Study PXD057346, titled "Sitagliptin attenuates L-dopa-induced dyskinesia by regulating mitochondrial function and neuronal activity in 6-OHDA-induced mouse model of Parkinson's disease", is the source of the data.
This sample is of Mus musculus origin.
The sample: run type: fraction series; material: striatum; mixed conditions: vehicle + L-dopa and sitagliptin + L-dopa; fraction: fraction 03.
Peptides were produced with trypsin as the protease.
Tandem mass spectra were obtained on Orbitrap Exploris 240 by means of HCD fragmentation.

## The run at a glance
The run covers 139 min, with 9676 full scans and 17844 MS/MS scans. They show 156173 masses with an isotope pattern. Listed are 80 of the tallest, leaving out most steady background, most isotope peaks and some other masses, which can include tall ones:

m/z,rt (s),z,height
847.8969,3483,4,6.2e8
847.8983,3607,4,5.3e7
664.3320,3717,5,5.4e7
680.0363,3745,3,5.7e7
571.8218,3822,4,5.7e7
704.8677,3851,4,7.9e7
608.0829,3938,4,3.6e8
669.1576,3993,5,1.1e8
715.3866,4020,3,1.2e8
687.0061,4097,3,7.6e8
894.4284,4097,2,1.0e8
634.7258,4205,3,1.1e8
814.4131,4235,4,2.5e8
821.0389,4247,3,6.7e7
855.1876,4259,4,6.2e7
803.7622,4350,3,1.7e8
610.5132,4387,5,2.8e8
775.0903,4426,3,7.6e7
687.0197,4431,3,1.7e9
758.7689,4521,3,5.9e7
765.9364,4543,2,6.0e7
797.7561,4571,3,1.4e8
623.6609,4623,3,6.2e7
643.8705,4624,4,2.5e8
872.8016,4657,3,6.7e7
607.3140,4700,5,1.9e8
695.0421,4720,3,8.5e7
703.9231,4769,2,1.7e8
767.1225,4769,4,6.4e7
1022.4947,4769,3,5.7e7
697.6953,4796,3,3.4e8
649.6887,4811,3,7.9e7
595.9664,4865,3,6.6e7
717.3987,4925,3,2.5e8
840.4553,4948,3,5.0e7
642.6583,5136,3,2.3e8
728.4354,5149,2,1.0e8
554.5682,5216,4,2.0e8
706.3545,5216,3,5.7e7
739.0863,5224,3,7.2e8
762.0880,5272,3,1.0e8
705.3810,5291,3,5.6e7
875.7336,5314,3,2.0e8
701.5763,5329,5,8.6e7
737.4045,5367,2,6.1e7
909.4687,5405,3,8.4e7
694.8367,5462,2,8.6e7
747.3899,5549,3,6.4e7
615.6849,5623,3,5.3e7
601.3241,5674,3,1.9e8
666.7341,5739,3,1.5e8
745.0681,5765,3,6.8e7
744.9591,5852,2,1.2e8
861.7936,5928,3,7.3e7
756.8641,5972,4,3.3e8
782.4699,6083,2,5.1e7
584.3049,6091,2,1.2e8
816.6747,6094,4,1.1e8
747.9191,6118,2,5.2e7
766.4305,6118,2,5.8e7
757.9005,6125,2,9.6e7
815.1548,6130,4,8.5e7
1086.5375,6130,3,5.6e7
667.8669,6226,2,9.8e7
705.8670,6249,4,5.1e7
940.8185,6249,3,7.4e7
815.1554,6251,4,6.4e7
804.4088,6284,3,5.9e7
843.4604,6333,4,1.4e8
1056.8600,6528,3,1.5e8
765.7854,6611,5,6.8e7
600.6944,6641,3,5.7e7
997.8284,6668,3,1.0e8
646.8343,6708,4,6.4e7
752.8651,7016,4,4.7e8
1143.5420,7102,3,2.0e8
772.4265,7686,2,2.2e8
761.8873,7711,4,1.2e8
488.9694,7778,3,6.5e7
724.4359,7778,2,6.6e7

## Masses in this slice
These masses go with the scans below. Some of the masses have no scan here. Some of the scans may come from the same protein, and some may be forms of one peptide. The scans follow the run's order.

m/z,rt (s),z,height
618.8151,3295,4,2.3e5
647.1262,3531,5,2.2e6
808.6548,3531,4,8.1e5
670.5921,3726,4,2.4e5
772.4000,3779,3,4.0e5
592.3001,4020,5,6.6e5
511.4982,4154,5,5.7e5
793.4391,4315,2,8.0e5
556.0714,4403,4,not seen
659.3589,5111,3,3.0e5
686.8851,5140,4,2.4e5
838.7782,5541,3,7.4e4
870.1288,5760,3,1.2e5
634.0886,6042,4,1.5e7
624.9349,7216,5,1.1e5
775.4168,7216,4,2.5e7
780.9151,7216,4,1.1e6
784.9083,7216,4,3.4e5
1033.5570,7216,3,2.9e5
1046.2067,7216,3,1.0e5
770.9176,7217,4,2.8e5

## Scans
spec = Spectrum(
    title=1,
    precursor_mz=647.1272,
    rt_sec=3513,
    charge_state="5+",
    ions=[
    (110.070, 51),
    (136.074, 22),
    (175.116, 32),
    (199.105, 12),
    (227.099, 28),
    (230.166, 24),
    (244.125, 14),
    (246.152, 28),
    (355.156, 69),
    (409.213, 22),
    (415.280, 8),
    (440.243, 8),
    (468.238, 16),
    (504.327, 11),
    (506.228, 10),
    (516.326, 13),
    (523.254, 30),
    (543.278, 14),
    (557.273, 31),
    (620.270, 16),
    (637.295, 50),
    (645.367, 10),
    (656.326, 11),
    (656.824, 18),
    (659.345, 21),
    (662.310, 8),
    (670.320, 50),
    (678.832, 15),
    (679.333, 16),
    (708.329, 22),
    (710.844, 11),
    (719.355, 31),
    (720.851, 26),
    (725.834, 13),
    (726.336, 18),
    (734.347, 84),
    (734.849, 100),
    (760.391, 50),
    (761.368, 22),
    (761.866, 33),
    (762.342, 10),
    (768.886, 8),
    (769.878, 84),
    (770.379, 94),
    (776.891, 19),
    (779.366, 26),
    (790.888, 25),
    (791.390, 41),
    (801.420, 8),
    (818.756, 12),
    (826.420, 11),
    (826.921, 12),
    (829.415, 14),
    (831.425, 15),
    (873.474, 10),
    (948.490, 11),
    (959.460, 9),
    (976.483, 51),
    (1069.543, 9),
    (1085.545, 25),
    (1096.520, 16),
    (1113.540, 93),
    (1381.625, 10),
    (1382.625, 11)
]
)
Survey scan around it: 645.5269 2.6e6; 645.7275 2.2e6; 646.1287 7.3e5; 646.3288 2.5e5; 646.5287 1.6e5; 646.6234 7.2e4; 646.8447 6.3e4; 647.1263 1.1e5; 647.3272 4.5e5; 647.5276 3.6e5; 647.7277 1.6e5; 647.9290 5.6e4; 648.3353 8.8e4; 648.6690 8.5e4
Matched peaks: y1 +R 175.116; y2 +A 246.152; y3 +Y 409.213; y4 +N 523.254; y5 +N 637.295; y6 +A 708.329; y7 +A 779.366; y11 2+ 719.355; y12 2+ +T 769.878; y13 2+ +I 826.420; b7 829.415; b8 +F 976.483; b9 +H 1113.540; b9 2+ 557.273; b11 2+ +PE 670.320; b12 2+ +Q 734.347; b13 2+ +L 790.888; y4-NH3 506.228; y5-NH3 620.270; y7-NH3 762.342; y11-NH3 2+ 710.844; y12-NH3 2+ 761.368; b8-NH3 959.460; b9-NH3 1096.520; b12-NH3 2+ 725.834; a7 801.420; a8 948.490; a9 1085.545; internal-PE-CO 199.105; internal-PE 227.099; internal-PEQ 355.156; internal-GK[+229.1629] 415.280; internal-PEQL 468.238; internal-TGK[+229.1629] 516.326; internal-TGK[+229.1629]E 645.367; internal-GK[+229.1629]ED 659.345; imm(H) 110.070; imm(Y) 136.074; cleaved tag 230.166; b12-NH3 2+ iso1 726.336; b12 2+ iso1 734.849; y12-NH3 2+ iso1 761.866; y12 2+ iso1 770.379; b13 2+ iso1 791.390; y13 2+ iso1 826.921
Proposed peptide: NGPYRQLFHPEQLITGK[+229.1629]EDAANNYAR - very strong

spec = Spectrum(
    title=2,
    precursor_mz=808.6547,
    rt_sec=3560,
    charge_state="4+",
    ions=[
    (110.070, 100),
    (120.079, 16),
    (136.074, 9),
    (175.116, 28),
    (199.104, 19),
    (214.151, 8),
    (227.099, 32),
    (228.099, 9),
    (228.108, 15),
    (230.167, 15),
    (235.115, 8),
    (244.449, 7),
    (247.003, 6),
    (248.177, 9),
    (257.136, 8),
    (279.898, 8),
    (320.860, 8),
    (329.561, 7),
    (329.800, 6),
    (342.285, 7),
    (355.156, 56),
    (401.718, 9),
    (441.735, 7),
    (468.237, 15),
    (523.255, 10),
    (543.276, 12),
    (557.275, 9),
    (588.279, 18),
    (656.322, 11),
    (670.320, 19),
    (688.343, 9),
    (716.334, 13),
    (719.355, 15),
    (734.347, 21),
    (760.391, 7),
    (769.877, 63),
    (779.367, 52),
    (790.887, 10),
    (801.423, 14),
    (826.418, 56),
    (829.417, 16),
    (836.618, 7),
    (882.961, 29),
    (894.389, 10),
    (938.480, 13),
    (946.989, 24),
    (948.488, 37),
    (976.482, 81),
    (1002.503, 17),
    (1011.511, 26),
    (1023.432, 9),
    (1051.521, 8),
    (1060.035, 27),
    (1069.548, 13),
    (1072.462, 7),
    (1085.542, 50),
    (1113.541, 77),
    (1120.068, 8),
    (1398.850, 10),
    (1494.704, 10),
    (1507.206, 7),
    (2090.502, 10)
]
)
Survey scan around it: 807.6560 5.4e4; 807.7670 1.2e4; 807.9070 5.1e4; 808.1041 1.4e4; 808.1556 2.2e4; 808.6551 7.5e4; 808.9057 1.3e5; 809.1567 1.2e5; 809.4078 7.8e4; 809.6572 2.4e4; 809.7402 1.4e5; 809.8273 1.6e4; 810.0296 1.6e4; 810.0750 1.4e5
Same neutral mass as scan 1, in a different charge state. Shared peaks include scan 1's b12 2+, b13 2+, y1, y4, y7, y11 2+, y12 2+ and y13 2+.
Matched peaks: y1 +R 175.116; y4 +NYA 523.255; y7 +AAN 779.367; y8 +D 894.389; y9 +E 1023.432; y11 2+ +GK[+229.1629] 719.355; y12 2+ +T 769.877; y13 2+ +I 826.418; y14 2+ +L 882.961; y15 2+ +Q 946.989; y16 2+ +E 1011.511; y17 2+ +P 1060.035; b5 588.279; b6 +Q 716.334; b7 +L 829.417; b8 +F 976.482; b9 +H 1113.541; b9 2+ 557.275; b11 2+ +PE 670.320; b12 2+ +Q 734.347; b13 2+ +L 790.887; y15-NH3 2+ 938.480; y16-H2O 2+ 1002.503; y17-NH3 2+ 1051.521; a6 688.343; a7 801.423; a8 948.488; a9 1085.542; internal-PE-CO 199.104; internal-PE 227.099; internal-HP 235.115; internal-PEQ 355.156; internal-PEQL 468.237; imm(H) 110.070; imm(F) 120.079; imm(Y) 136.074; cleaved tag 230.167
Proposed peptide: NGPYRQLFHPEQLITGK[+229.1629]EDAANNYAR - very strong

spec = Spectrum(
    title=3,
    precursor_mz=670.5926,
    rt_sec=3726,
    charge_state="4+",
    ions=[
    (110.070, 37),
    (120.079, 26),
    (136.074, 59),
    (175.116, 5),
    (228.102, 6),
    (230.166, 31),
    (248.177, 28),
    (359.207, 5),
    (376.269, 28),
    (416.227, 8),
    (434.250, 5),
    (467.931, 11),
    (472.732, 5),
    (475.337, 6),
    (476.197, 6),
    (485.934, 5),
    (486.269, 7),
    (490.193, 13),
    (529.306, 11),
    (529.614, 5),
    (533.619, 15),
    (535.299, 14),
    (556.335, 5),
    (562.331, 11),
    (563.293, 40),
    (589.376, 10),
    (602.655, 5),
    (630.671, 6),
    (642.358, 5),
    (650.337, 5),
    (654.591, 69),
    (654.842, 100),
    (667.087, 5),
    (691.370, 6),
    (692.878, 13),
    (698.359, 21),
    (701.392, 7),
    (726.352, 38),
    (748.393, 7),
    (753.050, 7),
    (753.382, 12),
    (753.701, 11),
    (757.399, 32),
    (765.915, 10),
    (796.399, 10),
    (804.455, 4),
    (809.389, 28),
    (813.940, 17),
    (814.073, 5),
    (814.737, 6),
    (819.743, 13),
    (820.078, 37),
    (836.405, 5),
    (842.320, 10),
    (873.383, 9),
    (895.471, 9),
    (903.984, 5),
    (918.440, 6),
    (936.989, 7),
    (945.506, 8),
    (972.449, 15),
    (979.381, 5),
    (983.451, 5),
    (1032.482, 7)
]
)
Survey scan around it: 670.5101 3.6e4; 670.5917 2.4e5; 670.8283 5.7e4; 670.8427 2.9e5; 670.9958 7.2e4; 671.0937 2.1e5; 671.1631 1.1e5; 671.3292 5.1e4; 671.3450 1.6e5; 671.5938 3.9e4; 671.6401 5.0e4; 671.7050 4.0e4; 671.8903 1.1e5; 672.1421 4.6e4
Matched peaks: y1 +K[+229.1629] 376.269; y3 +GE 562.331; y4 +E 691.370; y5 +L 804.455; y7 2+ +PR 529.306; y9 3+ +SR 434.250; y10 2+ +T 701.392; y10 3+ 467.931; y11 2+ +E 765.915; y13 2+ +YI 903.984; b1 +[+229.1629]-E 359.207; b2 +G 416.227; b3 +F 563.293; b4 +Y 726.352; b5 +M[+15.9949] 873.383; y9-NH3 2+ 642.358; y10-NH3 2+ 692.878; y11-NH3 2+ 757.399; y12-NH3 2+ 813.940; y13-NH3 2+ 895.471; b5-CH4SO 809.389; b6-CH4SO 972.449; a3 535.299; a4 698.359; prec-CH4SO 4+ 654.591; imm(F) 120.079; imm(Y) 136.074; cleaved tag 230.166; prec-CH4SO 4+ iso1 654.842
Proposed peptide: [+229.1629]-EGFYM[+15.9949]YIETSRPRLEGEK[+229.1629] - very strong

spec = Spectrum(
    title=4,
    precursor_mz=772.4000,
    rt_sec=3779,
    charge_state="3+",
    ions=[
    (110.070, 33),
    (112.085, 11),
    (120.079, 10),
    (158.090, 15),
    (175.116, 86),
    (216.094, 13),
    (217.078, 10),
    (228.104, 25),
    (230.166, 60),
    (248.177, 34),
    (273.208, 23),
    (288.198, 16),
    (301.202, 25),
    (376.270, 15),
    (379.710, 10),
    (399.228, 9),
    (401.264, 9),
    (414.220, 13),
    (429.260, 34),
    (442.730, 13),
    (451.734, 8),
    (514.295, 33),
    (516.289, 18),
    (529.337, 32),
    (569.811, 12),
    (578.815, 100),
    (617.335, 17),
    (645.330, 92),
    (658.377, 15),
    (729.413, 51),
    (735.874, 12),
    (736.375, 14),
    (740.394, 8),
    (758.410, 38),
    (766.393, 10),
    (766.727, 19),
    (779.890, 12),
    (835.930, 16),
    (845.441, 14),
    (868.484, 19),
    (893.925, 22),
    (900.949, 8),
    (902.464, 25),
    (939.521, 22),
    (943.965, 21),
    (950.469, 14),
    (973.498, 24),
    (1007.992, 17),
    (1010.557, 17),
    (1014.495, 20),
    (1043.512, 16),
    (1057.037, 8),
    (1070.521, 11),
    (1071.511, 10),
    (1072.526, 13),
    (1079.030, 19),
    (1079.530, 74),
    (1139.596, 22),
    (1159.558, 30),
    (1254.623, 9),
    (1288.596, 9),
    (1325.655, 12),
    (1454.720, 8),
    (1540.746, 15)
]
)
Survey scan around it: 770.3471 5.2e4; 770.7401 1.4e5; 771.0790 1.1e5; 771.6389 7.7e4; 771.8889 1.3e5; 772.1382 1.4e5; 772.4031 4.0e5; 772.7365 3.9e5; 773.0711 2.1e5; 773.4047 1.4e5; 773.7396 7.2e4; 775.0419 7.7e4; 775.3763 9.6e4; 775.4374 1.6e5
Matched peaks: y1 +R 175.116; y2 +I 288.198; y4 +IQ 529.337; y5 +E 658.377; y6 +A 729.413; y9 2+ +AAR 514.295; y10 2+ +E 578.815; y14 2+ 735.874; y16 2+ +LS 835.930; y18 2+ +SE 943.965; y19 2+ +Q 1007.992; b1 +[+229.1629]-A 301.202; b2 +Q 429.260; b3 +S 516.289; b4 +E 645.330; b5 +L 758.410; b6 +S 845.441; b7 +G 902.464; b8 +A 973.498; b10 +AD 1159.558; b11 +E 1288.596; b16 2+ 893.925; b17 2+ +I 950.469; b18 2+ +Q 1014.495; y1-NH3 158.090; y3-NH3 399.228; y7-NH3 868.484; y8-NH3 939.521; y9-NH3 1010.557; y10-NH3 1139.596; y10-H2O 2+ 569.811; y11-NH3 1254.623; y12-NH3 1325.655; y15-NH3 1540.746; b5-H2O 740.394; a1 273.208; a2 401.264; a4 617.335; prec-H2O 3+ 766.393; prec-NH3 3+ 766.727; internal-QS 216.094; internal-SE 217.078; imm(R-NH3) 112.085; cleaved tag 230.166; y14 2+ iso1 736.375
Proposed peptide: [+229.1629]-AQSELSGAADEAARAEIQIR - very strong

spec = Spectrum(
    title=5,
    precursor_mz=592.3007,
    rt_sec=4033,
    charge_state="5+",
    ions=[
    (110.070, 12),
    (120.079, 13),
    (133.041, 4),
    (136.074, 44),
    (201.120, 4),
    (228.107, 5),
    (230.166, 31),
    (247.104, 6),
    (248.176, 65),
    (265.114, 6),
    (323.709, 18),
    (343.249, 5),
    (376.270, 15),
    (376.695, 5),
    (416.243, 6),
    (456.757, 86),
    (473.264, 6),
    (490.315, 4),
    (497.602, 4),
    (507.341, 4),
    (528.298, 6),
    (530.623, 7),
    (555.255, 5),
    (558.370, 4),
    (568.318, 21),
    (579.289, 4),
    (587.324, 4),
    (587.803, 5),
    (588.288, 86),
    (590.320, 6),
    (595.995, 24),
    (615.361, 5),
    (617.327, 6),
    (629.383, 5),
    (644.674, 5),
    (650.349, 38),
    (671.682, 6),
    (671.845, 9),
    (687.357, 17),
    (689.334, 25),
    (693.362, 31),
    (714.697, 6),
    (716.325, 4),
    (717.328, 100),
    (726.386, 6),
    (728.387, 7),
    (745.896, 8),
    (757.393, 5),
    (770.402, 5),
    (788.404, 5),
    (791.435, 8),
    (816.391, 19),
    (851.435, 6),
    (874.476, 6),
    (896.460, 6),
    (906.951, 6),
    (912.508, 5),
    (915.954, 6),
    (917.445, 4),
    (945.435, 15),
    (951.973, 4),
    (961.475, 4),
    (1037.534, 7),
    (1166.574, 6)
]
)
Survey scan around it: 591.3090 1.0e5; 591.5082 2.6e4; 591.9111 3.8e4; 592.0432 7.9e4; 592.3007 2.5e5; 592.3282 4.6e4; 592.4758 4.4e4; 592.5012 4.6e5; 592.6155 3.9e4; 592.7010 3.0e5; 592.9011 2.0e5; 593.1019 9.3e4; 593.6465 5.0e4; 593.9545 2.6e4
Matched peaks: none made
Proposed peptide: unassigned

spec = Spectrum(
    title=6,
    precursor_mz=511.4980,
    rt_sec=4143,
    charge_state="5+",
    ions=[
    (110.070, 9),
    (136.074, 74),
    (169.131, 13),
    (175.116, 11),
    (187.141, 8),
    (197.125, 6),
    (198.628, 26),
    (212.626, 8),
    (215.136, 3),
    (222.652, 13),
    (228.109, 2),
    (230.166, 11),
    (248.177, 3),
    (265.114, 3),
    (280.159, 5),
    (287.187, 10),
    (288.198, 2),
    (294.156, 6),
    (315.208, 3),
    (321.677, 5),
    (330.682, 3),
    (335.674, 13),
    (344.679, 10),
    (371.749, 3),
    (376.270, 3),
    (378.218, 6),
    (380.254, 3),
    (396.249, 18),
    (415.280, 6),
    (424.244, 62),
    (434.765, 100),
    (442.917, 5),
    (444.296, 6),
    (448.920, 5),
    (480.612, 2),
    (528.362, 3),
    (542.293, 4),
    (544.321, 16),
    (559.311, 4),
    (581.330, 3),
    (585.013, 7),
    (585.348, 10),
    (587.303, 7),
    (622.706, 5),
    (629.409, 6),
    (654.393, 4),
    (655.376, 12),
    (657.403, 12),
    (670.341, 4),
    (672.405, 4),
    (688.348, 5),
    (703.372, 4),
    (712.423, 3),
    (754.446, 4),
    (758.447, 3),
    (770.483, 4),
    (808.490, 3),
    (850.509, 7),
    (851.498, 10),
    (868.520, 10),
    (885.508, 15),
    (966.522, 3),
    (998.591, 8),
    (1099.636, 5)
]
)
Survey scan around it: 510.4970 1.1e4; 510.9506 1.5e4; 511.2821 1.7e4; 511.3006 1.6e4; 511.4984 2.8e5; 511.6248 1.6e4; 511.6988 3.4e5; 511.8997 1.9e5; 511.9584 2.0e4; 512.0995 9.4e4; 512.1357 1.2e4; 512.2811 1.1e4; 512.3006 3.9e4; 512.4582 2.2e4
Matched peaks: y1 +R 175.116; y2 +I 288.198; y3 +R 444.296; y3 2+ 222.652; y5 +LD 672.405; y7 +PV 868.520; y7 2+ 434.765; y13 3+ 585.013; y14 3+ +I 622.706; b1 +[+229.1629]-G 287.187; b2 +H 424.244; b2 2+ 212.626; b3 +Y 587.303; b3 2+ 294.156; b4 +T 688.348; b4 2+ 344.679; b8 3+ 448.920; y4-NH3 542.293; y5-H2O 654.393; y5-NH3 655.376; y6-NH3 754.446; y7-H2O 850.509; y7-NH3 851.498; y8-NH3 966.522; b4-H2O 670.341; b4-H2O 2+ 335.674; a2 396.249; a3 559.311; internal-PV-CO 169.131; internal-TI-CO 187.141; internal-PV 197.125; internal-TI 215.136; internal-YT 265.114; internal-GK[+229.1629] 415.280; internal-IGK[+229.1629] 528.362; internal-GK[+229.1629]E 544.321; internal-PVLDR 581.330; internal-TIGK[+229.1629] 629.409; internal-IGK[+229.1629]E 657.403; imm(H) 110.070; imm(Y) 136.074; cleaved tag 230.166; y13 3+ iso1 585.348
Proposed peptide: [+229.1629]-GHYTIGK[+229.1629]EIIDPVLDRIR - very strong

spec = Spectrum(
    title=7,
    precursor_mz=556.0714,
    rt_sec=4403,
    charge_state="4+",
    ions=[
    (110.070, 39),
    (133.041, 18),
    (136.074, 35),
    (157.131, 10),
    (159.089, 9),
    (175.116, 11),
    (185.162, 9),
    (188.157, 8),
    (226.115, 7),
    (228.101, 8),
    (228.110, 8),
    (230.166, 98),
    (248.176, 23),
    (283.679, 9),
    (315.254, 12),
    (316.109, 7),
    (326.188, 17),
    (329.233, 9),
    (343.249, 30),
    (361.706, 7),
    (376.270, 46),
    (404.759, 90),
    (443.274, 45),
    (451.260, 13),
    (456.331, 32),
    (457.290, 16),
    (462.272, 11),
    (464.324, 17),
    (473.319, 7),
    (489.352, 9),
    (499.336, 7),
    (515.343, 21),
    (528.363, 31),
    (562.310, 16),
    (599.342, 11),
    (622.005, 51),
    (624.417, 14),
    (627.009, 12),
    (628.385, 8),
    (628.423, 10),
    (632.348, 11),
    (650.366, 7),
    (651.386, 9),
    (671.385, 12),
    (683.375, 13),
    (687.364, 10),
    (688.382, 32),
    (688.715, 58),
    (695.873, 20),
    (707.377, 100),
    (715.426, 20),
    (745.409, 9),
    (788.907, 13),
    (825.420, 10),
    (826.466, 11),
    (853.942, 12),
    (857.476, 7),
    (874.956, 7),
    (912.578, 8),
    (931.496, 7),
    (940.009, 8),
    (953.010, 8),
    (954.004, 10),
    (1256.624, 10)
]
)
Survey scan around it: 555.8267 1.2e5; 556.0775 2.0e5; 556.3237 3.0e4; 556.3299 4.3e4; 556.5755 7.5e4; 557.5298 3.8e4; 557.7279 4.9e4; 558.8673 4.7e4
Matched peaks: y1 +K[+229.1629] 376.270; y4 2+ +YLR 404.759; y5 2+ +D 462.272; y7 2+ +AE 562.310; y13 2+ 940.009; y13 3+ 627.009; b1 +[+229.1629]-I 343.249; b2 +L 456.331; b4 +VC[+57.0215] 715.426; b10 2+ 707.377; b11 2+ +Y 788.907; y2-NH3 515.343; y3-NH3 628.423; y9-NH3 2+ 695.873; y10-NH3 2+ 745.409; y11-NH3 2+ 825.420; y12-NH3 2+ 874.956; y13-NH3 2+ 931.496; a1 315.254; internal-AED 316.109; imm(C(cam)) 133.041; imm(Y) 136.074; cleaved tag 230.166
Proposed peptide: [+229.1629]-ILVC[+57.0215]VQRAEDYLRK[+229.1629] - very strong

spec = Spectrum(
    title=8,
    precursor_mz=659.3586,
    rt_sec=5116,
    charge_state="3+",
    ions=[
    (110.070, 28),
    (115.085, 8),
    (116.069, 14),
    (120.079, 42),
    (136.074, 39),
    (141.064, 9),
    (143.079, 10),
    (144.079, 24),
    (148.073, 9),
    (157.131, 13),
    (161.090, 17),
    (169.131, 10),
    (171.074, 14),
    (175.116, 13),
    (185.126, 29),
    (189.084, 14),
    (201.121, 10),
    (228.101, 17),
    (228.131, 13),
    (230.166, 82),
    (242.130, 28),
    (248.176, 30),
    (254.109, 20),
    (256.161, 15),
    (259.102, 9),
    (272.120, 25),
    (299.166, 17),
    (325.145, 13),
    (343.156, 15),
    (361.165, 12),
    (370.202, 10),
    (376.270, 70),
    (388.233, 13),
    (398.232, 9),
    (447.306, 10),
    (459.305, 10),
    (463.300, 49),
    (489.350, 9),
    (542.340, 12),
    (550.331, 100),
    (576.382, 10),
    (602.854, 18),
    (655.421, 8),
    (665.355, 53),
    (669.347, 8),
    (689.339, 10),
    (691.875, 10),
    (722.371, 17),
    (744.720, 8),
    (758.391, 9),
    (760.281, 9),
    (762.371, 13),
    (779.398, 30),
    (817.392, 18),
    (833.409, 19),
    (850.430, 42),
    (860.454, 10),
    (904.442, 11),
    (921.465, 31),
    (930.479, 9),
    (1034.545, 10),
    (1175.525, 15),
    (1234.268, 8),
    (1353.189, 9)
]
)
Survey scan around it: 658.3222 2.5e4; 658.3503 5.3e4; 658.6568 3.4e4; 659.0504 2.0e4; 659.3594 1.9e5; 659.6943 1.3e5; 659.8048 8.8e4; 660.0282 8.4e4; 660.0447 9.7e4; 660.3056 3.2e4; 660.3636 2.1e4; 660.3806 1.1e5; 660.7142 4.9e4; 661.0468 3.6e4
Matched peaks: y1 +K[+229.1629] 376.270; y2 +S 463.300; y3 +S 550.331; y4 +D 665.355; y5 +N 779.398; y6 +A 850.430; y7 +A 921.465; y8 +L 1034.545; b2 +ST 189.084; b4 +TA 361.165; b8 758.391; y5-NH3 762.371; y6-NH3 833.409; y7-NH3 904.442; b2-H2O 171.074; b3-H2O 272.120; b4-H2O 343.156; b7-H2O 669.347; a2 161.090; internal-ALA 256.161; internal-NLA 299.166; internal-LAAN 370.202; internal-AVNL 398.232; cleaved tag 230.166
Proposed peptide: STTAVNLALALAANDSSK[+229.1629] - very strong

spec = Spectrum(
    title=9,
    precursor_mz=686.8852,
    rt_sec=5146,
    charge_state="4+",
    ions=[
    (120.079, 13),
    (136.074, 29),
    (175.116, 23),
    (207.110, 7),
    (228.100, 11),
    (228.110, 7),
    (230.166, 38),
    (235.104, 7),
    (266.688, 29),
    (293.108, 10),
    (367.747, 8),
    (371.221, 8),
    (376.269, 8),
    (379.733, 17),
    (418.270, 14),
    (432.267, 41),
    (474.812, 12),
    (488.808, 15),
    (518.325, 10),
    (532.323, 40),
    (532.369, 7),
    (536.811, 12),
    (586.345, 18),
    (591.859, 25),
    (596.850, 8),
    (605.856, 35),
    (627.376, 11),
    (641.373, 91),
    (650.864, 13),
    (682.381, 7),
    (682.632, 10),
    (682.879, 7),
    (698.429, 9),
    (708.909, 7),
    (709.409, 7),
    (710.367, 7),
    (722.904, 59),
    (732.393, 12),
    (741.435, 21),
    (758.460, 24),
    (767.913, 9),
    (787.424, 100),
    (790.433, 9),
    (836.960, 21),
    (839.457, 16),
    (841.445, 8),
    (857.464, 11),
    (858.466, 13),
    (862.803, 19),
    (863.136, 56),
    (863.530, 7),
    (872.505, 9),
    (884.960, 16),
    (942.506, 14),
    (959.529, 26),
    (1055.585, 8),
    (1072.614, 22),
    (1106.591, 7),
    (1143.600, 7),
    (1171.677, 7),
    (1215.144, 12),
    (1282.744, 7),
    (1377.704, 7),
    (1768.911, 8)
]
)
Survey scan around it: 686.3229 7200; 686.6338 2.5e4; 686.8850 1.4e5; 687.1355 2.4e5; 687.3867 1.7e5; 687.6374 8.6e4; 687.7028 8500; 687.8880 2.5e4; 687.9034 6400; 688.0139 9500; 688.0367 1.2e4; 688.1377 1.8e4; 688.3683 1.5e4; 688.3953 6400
Matched peaks: y1 +R 175.116; y2 +K[+229.1629] 532.369; y2 2+ 266.688; y4 +PE 758.460; y4 2+ 379.733; y5 +N 872.505; y6 +S 959.529; y7 +L 1072.614; y7 2+ 536.811; y8 +V 1171.677; y8 2+ 586.345; y9 2+ +E 650.864; y10 2+ +Y 732.393; y11 2+ +A 767.913; y12 2+ +F 841.445; y13 +S 1768.911; y13 2+ 884.960; b2 2+ +[+229.1629]-FK[+229.1629] 367.747; b3 +E 863.530; b3 2+ 432.267; b4 2+ +I 488.808; b5 2+ +S 532.323; b6 2+ +F 605.856; b7 2+ +A 641.373; b8 2+ +Y 722.904; b9 2+ +E 787.424; b10 2+ +V 836.960; y4-NH3 741.435; y4-NH3 2+ 371.221; y6-NH3 942.506; y7-NH3 1055.585; b6-H2O 2+ 596.850; prec-H2O 4+ 682.381; prec-NH3 4+ 682.632; internal-SF-CO 207.110; internal-SF 235.104; internal-YE 293.108; imm(F) 120.079; imm(Y) 136.074; cleaved tag 230.166; prec-NH3 4+ iso1 682.879
Proposed peptide: [+229.1629]-FK[+229.1629]EISFAYEVLSNPEK[+229.1629]R - very strong

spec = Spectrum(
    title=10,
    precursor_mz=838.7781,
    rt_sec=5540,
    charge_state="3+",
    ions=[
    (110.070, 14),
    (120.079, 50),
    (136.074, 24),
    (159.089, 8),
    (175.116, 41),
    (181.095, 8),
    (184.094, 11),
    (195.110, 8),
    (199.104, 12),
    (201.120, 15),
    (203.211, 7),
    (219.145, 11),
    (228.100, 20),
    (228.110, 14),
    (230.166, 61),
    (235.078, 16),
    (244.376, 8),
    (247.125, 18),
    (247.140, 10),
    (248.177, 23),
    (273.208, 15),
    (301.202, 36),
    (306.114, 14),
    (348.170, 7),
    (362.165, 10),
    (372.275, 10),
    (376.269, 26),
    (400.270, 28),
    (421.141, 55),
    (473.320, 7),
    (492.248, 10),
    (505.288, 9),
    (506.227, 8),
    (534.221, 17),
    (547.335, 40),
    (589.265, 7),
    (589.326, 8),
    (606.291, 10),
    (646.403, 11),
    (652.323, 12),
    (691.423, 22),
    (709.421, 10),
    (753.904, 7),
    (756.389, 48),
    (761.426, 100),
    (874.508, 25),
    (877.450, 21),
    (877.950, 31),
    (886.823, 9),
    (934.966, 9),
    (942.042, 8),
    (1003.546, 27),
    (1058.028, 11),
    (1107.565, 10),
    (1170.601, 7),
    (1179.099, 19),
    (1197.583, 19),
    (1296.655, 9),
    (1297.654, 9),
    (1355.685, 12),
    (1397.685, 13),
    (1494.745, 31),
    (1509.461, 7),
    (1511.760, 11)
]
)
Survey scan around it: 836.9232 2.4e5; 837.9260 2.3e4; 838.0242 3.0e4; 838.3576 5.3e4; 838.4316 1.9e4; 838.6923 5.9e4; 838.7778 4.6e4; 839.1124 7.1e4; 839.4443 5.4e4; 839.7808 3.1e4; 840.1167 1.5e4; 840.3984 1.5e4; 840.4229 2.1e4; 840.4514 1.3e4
Matched peaks: y1 +R 175.116; y4 +GPY 492.248; y5 +N 606.291; y13 1511.760; y13 2+ 756.389; y15 2+ +LE 877.450; y16 2+ +D 934.966; y18 2+ +FV 1058.028; y19 2+ +V 1107.565; b1 +[+229.1629]-A 301.202; b2 +V 400.270; b3 +F 547.335; b4 +V 646.403; b5 +D 761.426; b6 +L 874.508; b7 +E 1003.546; b19 2+ 1170.601; y5-NH3 589.265; y10-NH3 1197.583; y11-NH3 1296.655; y12-NH3 1397.685; y13-NH3 1494.745; a1 273.208; a2 372.275; internal-PT-H2O 181.095; internal-PT 199.104; internal-TV 201.120; internal-VF-CO 219.145; internal-VF 247.140; internal-FVD 362.165; imm(F) 120.079; imm(Y) 136.074; cleaved tag 230.166; y15 2+ iso1 877.950; y11-NH3 iso1 1297.654
Proposed peptide: [+229.1629]-AVFVDLEPTVID[-18.0106]EIRNGPYR - weak; [+229.1629]-AVFVDLEPTVIDE[-18.0106]IRNGPYR - very weak

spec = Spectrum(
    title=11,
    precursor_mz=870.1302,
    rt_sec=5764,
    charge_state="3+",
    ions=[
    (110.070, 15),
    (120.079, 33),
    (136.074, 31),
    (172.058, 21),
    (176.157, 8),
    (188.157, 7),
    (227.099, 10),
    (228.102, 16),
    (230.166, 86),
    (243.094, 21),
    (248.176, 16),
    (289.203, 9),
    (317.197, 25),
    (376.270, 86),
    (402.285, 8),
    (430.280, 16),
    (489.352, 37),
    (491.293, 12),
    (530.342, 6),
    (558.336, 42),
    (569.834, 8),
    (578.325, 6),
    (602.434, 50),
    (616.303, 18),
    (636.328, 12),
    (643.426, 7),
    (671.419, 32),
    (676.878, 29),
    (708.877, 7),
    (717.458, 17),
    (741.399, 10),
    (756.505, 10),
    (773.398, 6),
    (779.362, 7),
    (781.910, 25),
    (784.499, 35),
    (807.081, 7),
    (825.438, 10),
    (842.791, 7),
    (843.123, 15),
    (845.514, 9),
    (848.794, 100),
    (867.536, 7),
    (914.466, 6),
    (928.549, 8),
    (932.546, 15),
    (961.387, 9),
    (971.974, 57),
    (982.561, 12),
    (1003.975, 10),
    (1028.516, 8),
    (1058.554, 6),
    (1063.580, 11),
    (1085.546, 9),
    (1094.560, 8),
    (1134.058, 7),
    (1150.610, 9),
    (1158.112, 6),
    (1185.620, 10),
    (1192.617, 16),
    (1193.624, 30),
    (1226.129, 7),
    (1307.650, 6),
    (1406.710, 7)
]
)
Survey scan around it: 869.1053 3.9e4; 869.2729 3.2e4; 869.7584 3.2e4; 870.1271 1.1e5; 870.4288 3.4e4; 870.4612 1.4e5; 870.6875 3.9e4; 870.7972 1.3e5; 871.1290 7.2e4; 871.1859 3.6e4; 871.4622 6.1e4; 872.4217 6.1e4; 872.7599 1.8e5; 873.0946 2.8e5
Matched peaks: y1 +K[+229.1629] 376.270; y2 +I 489.352; y3 +I 602.434; y4 +D 717.458; y5 +Q 845.514; y6 +S 932.546; y7 +M 1063.580; y8 +E 1192.617; y9 +D 1307.650; y10 +V 1406.710; y11 2+ +R 781.910; b1 +[+229.1629]-S 317.197; b2 +L 430.280; b3 +Q 558.336; b4 +L 671.419; b5 +L 784.499; b10 2+ 708.877; b11 2+ +E 773.398; b15 2+ 1003.975; b6-CH4SO 867.536; b7-CH4SO 982.561; b8-NH3 1185.620; a1 289.203; a2 402.285; a3 530.342; a4 643.426; a5 756.505; prec-CH4SO 3+ 848.794; cleaved tag 230.166
Proposed peptide: [+229.1629]-SLQLLM[+15.9949]DRVDEMSQDIIK[+229.1629] - very strong

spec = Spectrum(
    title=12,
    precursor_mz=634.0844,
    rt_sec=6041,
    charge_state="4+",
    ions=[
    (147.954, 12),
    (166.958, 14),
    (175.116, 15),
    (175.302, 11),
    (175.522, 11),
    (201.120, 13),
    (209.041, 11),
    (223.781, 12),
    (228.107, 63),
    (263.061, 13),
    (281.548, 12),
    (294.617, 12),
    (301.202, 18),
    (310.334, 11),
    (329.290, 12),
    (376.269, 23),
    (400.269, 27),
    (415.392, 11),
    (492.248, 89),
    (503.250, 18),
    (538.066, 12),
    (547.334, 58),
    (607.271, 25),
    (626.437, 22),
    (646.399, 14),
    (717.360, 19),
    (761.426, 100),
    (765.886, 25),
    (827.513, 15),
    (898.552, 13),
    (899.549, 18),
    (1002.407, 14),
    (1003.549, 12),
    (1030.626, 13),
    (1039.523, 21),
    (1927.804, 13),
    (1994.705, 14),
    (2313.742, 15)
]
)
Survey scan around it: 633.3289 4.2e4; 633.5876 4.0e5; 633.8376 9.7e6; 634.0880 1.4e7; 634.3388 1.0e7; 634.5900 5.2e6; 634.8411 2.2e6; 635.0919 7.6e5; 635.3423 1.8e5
Matched peaks: y1 +R 175.116; y4 +GPY 492.248; y5 +N[+0.9840] 607.271; y8 2+ +EIR 503.250; y12 2+ 717.360; y13 2+ +P 765.886; b1 +[+229.1629]-A 301.202; b2 +V 400.269; b3 +F 547.334; b4 +V 646.399; b5 +D 761.426; b7 +LE 1003.549; internal-TV 201.120
Proposed peptide: [+229.1629]-AVFVDLEPTVIDEIRN[+0.9840]GPYR - very strong

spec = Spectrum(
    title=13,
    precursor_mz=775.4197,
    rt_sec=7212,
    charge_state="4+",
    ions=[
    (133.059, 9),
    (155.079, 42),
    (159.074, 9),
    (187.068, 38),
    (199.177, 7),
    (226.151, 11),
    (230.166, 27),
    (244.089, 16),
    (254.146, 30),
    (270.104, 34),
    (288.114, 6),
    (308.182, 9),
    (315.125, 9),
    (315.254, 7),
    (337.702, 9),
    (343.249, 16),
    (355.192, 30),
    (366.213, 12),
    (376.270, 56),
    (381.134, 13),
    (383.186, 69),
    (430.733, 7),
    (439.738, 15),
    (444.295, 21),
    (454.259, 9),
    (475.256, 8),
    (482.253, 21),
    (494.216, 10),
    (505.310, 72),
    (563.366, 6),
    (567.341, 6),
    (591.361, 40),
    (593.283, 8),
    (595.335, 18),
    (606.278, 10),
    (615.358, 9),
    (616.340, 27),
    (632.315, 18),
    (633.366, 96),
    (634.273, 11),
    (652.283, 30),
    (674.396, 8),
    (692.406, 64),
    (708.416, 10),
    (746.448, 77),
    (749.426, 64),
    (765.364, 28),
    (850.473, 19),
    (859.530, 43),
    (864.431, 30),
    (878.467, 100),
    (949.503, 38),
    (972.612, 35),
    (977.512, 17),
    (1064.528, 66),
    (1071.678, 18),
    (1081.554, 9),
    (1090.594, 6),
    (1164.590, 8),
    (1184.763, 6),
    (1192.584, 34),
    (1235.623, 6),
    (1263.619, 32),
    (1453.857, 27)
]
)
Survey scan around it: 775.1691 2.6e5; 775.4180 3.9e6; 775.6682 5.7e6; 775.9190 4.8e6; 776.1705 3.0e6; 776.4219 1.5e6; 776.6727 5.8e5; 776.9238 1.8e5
Matched peaks: y1 +K[+229.1629] 376.270; y2 +E 505.310; y3 +Q 633.366; y4 +L 746.448; y5 +L 859.530; y6 +L 972.612; y7 +V 1071.678; y8 +I 1184.763; y11 +PGD 1453.857; b1 +[+229.1629]-I 343.249; b2 +T 444.295; b3 +F 591.361; b4 +T 692.406; b5 +G 749.426; b6 +E 878.467; b7 +A 949.503; b8 +D 1064.528; b9 +Q 1192.584; b10 +A 1263.619; y3-H2O 615.358; y3-NH3 616.340; y3-H2O 2+ 308.182; b4-H2O 674.396; a1 315.254; a3 563.366; a6 850.473; a9 1164.590; a10 1235.623; internal-PG 155.079; internal-TG 159.074; internal-GE 187.068; internal-DQ 244.089; internal-PGV 254.146; internal-PGD 270.104; internal-TGE 288.114; internal-ADQ 315.125; internal-PGVE 383.186; internal-PGDIV 482.253; internal-PGDIVL 595.335; cleaved tag 230.166
Proposed peptide: [+229.1629]-ITFTGEADQAPGVEPGDIVLLLQEK[+229.1629] - very strong

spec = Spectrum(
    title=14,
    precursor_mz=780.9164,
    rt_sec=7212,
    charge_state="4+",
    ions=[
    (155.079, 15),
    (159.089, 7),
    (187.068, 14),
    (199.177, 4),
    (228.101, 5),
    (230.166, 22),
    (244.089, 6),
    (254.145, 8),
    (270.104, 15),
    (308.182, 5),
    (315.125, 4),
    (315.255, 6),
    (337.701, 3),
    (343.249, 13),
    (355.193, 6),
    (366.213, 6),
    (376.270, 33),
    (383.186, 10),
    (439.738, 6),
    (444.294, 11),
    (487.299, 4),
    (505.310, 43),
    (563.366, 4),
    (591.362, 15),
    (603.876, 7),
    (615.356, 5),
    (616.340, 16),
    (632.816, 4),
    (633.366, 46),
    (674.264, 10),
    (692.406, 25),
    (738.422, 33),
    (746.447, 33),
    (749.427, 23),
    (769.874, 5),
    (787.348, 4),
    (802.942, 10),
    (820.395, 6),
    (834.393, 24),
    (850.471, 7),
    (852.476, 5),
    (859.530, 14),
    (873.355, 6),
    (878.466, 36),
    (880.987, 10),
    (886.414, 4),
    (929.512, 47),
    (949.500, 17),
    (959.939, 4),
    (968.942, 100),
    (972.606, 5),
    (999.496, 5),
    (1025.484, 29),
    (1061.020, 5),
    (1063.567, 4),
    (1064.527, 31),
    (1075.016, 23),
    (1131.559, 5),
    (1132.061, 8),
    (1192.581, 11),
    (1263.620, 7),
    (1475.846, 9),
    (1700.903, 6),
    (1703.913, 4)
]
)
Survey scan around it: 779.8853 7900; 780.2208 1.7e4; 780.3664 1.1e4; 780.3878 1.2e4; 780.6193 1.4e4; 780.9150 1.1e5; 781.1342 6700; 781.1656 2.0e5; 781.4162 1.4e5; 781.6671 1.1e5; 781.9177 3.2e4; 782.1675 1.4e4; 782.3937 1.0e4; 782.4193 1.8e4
Relative to scan 13, the neutral mass is about 21.99 Da heavier. Shared peaks include scan 13's b9, b10, y1, y2, y3, y4, y5 and y6. Shifted by that mass: scan 13's y11 to 1475.846.
Matched peaks: y1 +K[+229.1629] 376.270; y2 +E 505.310; y3 +Q 633.366; y4 +L 746.447; y5 +L 859.530; y6 +L 972.606; y11 1475.846; y11 2+ 738.422; y12 2+ +E 802.942; y13 2+ +V 852.476; y14 2+ +G 880.987; y15 2+ +P 929.512; b1 +[+229.1629]-I 343.249; b2 +T 444.294; b3 +F 591.362; b4 +T 692.406; b5 +G 749.427; b6 +E 878.466; b7 +A 949.500; b8 +D 1064.527; b9 +Q 1192.581; b10 +A 1263.620; y2-H2O 487.299; y3-H2O 615.356; y3-NH3 616.340; y3-H2O 2+ 308.182; a1 315.255; a3 563.366; a6 850.471; internal-PG 155.079; internal-GE 187.068; internal-DQ 244.089; internal-PGV 254.145; internal-ADQ 315.125; internal-PGVE 383.186; cleaved tag 230.166
Proposed peptide: [+229.1629]-ITFTGEADQAPGVEPGDIVLLLQEK[+229.1629] and a sodium ion in place of a proton (+21.982 Da), position not fixed by the fragments - strong

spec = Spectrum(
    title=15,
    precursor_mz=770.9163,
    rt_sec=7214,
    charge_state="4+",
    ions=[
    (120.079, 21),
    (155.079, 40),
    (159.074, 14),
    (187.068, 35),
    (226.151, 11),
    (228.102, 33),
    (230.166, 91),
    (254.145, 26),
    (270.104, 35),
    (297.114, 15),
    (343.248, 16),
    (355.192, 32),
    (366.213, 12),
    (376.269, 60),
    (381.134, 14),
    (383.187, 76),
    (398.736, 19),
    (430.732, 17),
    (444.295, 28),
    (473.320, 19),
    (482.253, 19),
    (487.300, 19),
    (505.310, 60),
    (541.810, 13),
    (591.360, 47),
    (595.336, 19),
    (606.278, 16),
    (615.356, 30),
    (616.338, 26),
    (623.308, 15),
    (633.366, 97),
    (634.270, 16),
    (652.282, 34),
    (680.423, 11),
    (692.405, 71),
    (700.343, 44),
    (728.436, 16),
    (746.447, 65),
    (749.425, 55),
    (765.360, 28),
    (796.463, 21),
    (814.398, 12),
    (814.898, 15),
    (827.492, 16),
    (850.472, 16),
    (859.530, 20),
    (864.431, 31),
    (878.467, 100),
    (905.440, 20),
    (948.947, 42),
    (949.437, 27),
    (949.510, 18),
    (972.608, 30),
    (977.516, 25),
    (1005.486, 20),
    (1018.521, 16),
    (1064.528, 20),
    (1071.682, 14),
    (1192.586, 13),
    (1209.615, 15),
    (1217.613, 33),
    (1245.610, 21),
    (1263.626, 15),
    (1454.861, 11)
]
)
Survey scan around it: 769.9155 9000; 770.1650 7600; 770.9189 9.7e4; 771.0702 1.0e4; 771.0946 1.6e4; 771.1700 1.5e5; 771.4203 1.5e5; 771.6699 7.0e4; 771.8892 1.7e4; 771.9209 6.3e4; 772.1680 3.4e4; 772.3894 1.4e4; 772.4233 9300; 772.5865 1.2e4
Matched peaks: none made
Proposed peptide: no confident match

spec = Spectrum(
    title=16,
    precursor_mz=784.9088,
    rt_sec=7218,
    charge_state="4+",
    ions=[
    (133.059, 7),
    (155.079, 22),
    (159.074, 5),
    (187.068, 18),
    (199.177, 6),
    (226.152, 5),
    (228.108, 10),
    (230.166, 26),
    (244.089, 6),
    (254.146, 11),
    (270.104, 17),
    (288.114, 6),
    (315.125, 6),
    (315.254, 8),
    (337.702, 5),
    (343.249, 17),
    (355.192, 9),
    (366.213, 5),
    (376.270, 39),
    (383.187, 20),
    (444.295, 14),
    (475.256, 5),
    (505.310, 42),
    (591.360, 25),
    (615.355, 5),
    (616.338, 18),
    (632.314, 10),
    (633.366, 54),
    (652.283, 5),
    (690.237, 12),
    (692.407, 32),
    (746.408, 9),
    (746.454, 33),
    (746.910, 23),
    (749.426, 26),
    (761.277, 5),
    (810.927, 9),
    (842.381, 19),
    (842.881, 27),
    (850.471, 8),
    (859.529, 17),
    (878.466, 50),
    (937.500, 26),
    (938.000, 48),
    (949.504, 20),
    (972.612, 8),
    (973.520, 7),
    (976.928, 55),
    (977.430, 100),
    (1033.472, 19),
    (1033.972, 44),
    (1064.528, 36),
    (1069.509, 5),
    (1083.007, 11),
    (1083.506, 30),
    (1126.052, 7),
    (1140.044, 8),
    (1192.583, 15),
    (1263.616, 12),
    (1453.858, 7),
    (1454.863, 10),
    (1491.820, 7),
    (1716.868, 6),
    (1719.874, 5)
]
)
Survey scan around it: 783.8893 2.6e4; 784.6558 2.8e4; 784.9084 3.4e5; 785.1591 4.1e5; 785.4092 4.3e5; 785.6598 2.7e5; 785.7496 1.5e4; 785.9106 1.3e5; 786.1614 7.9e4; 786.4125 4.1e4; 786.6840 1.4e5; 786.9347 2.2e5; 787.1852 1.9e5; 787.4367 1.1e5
Compared with scan 13, the neutral mass is about 37.96 Da heavier. Recurring here: that scan's b10, y1, y2, y3, y4, y5, y6 and y11.
Matched peaks: y1 +K[+229.1629] 376.270; y2 +E 505.310; y3 +Q 633.366; y4 +L 746.454; y5 +L 859.529; y6 +L 972.612; y11 1453.858; y12 2+ +E[+37.9469] 810.927; y15 2+ +PGV 937.500; b1 +[+229.1629]-I 343.249; b2 +T 444.295; b3 +F 591.360; b4 +T 692.407; b5 +G 749.426; b6 +E 878.466; b7 +A 949.504; b8 +D 1064.528; b9 +Q 1192.583; b10 +A 1263.616; y3-H2O 615.355; y3-NH3 616.338; a1 315.254; a6 850.471; internal-PG 155.079; internal-TG 159.074; internal-GE 187.068; internal-DQ 244.089; internal-PGV 254.146; internal-PGD 270.104; internal-TGE 288.114; internal-ADQ 315.125; internal-PGDI 383.187; cleaved tag 230.166; y15 2+ iso1 938.000; y11 iso1 1454.863
Proposed peptide: [+229.1629]-ITFTGEADQAPGVEPGDIVLLLQEK[+229.1629] with a calcium ion in place of two protons (+37.947 Da) (unlocalised) - strong

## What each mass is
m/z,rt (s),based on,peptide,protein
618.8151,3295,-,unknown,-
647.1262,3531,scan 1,NGPYRQLFHPEQLITGK[+229.1629]EDAANNYAR,Tuba4a
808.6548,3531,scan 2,NGPYRQLFHPEQLITGK[+229.1629]EDAANNYAR,Tuba4a
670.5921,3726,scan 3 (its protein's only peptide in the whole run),[+229.1629]-EGFYM[+15.9949]YIETSRPRLEGEK[+229.1629],Mdga2 (rests on one peptide)
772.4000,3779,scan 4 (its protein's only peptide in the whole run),[+229.1629]-AQSELSGAADEAARAEIQIR,Atp5f1d (rests on one peptide)
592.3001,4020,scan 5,unknown,-
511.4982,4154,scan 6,[+229.1629]-GHYTIGK[+229.1629]EIIDPVLDRIR,Tuba4a
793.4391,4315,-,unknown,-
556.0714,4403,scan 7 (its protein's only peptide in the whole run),[+229.1629]-ILVC[+57.0215]VQRAEDYLRK[+229.1629],Nemf (rests on one peptide)
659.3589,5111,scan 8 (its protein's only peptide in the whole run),STTAVNLALALAANDSSK[+229.1629],Nubpl (rests on one peptide)
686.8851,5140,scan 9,[+229.1629]-FK[+229.1629]EISFAYEVLSNPEK[+229.1629]R,Dnaja2
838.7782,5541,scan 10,[+229.1629]-AVFVDLEPTVID[-18.0106]EIRNGPYR (uncertain),"Tuba4a, if the peptide is right"
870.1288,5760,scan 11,[+229.1629]-SLQLLM[+15.9949]DRVDEMSQDIIK[+229.1629],Eif3h
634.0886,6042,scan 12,[+229.1629]-AVFVDLEPTVIDEIRN[+0.9840]GPYR,Tuba4a
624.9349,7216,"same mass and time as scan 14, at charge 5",[+229.1629]-ITFTGEADQAPGVEPGDIVLLLQEK[+229.1629] with a sodium ion in place of a proton (+21.982 Da) (unlocalised),Dnaja2
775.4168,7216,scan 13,[+229.1629]-ITFTGEADQAPGVEPGDIVLLLQEK[+229.1629],Dnaja2
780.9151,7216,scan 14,[+229.1629]-ITFTGEADQAPGVEPGDIVLLLQEK[+229.1629] + a sodium ion in place of a proton (+21.982 Da) (site open),Dnaja2
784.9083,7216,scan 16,"[+229.1629]-ITFTGEADQAPGVEPGDIVLLLQEK[+229.1629] plus a calcium ion in place of two protons (+37.947 Da), site not determined",Dnaja2
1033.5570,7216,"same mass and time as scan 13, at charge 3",[+229.1629]-ITFTGEADQAPGVEPGDIVLLLQEK[+229.1629],Dnaja2
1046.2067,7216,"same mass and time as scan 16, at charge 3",[+229.1629]-ITFTGEADQAPGVEPGDIVLLLQEK[+229.1629] with a calcium ion in place of two protons (+37.947 Da); the site is not settled,Dnaja2
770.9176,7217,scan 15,unknown,-

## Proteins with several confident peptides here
- Scans 1, 2, 6 and 12: 3 peptides of Tubulin alpha-4A chain (Tuba4a, P68368). These scans cover residues 65-123 of its 448 residues. Scan 10 may belong here too.
- Scans 9, 13, 14 and 16: 2 peptides of DnaJ homolog subfamily A member 2 (Dnaja2, Q9QYJ0). These scans cover residues 47-63 and 231-255 of its 412 residues.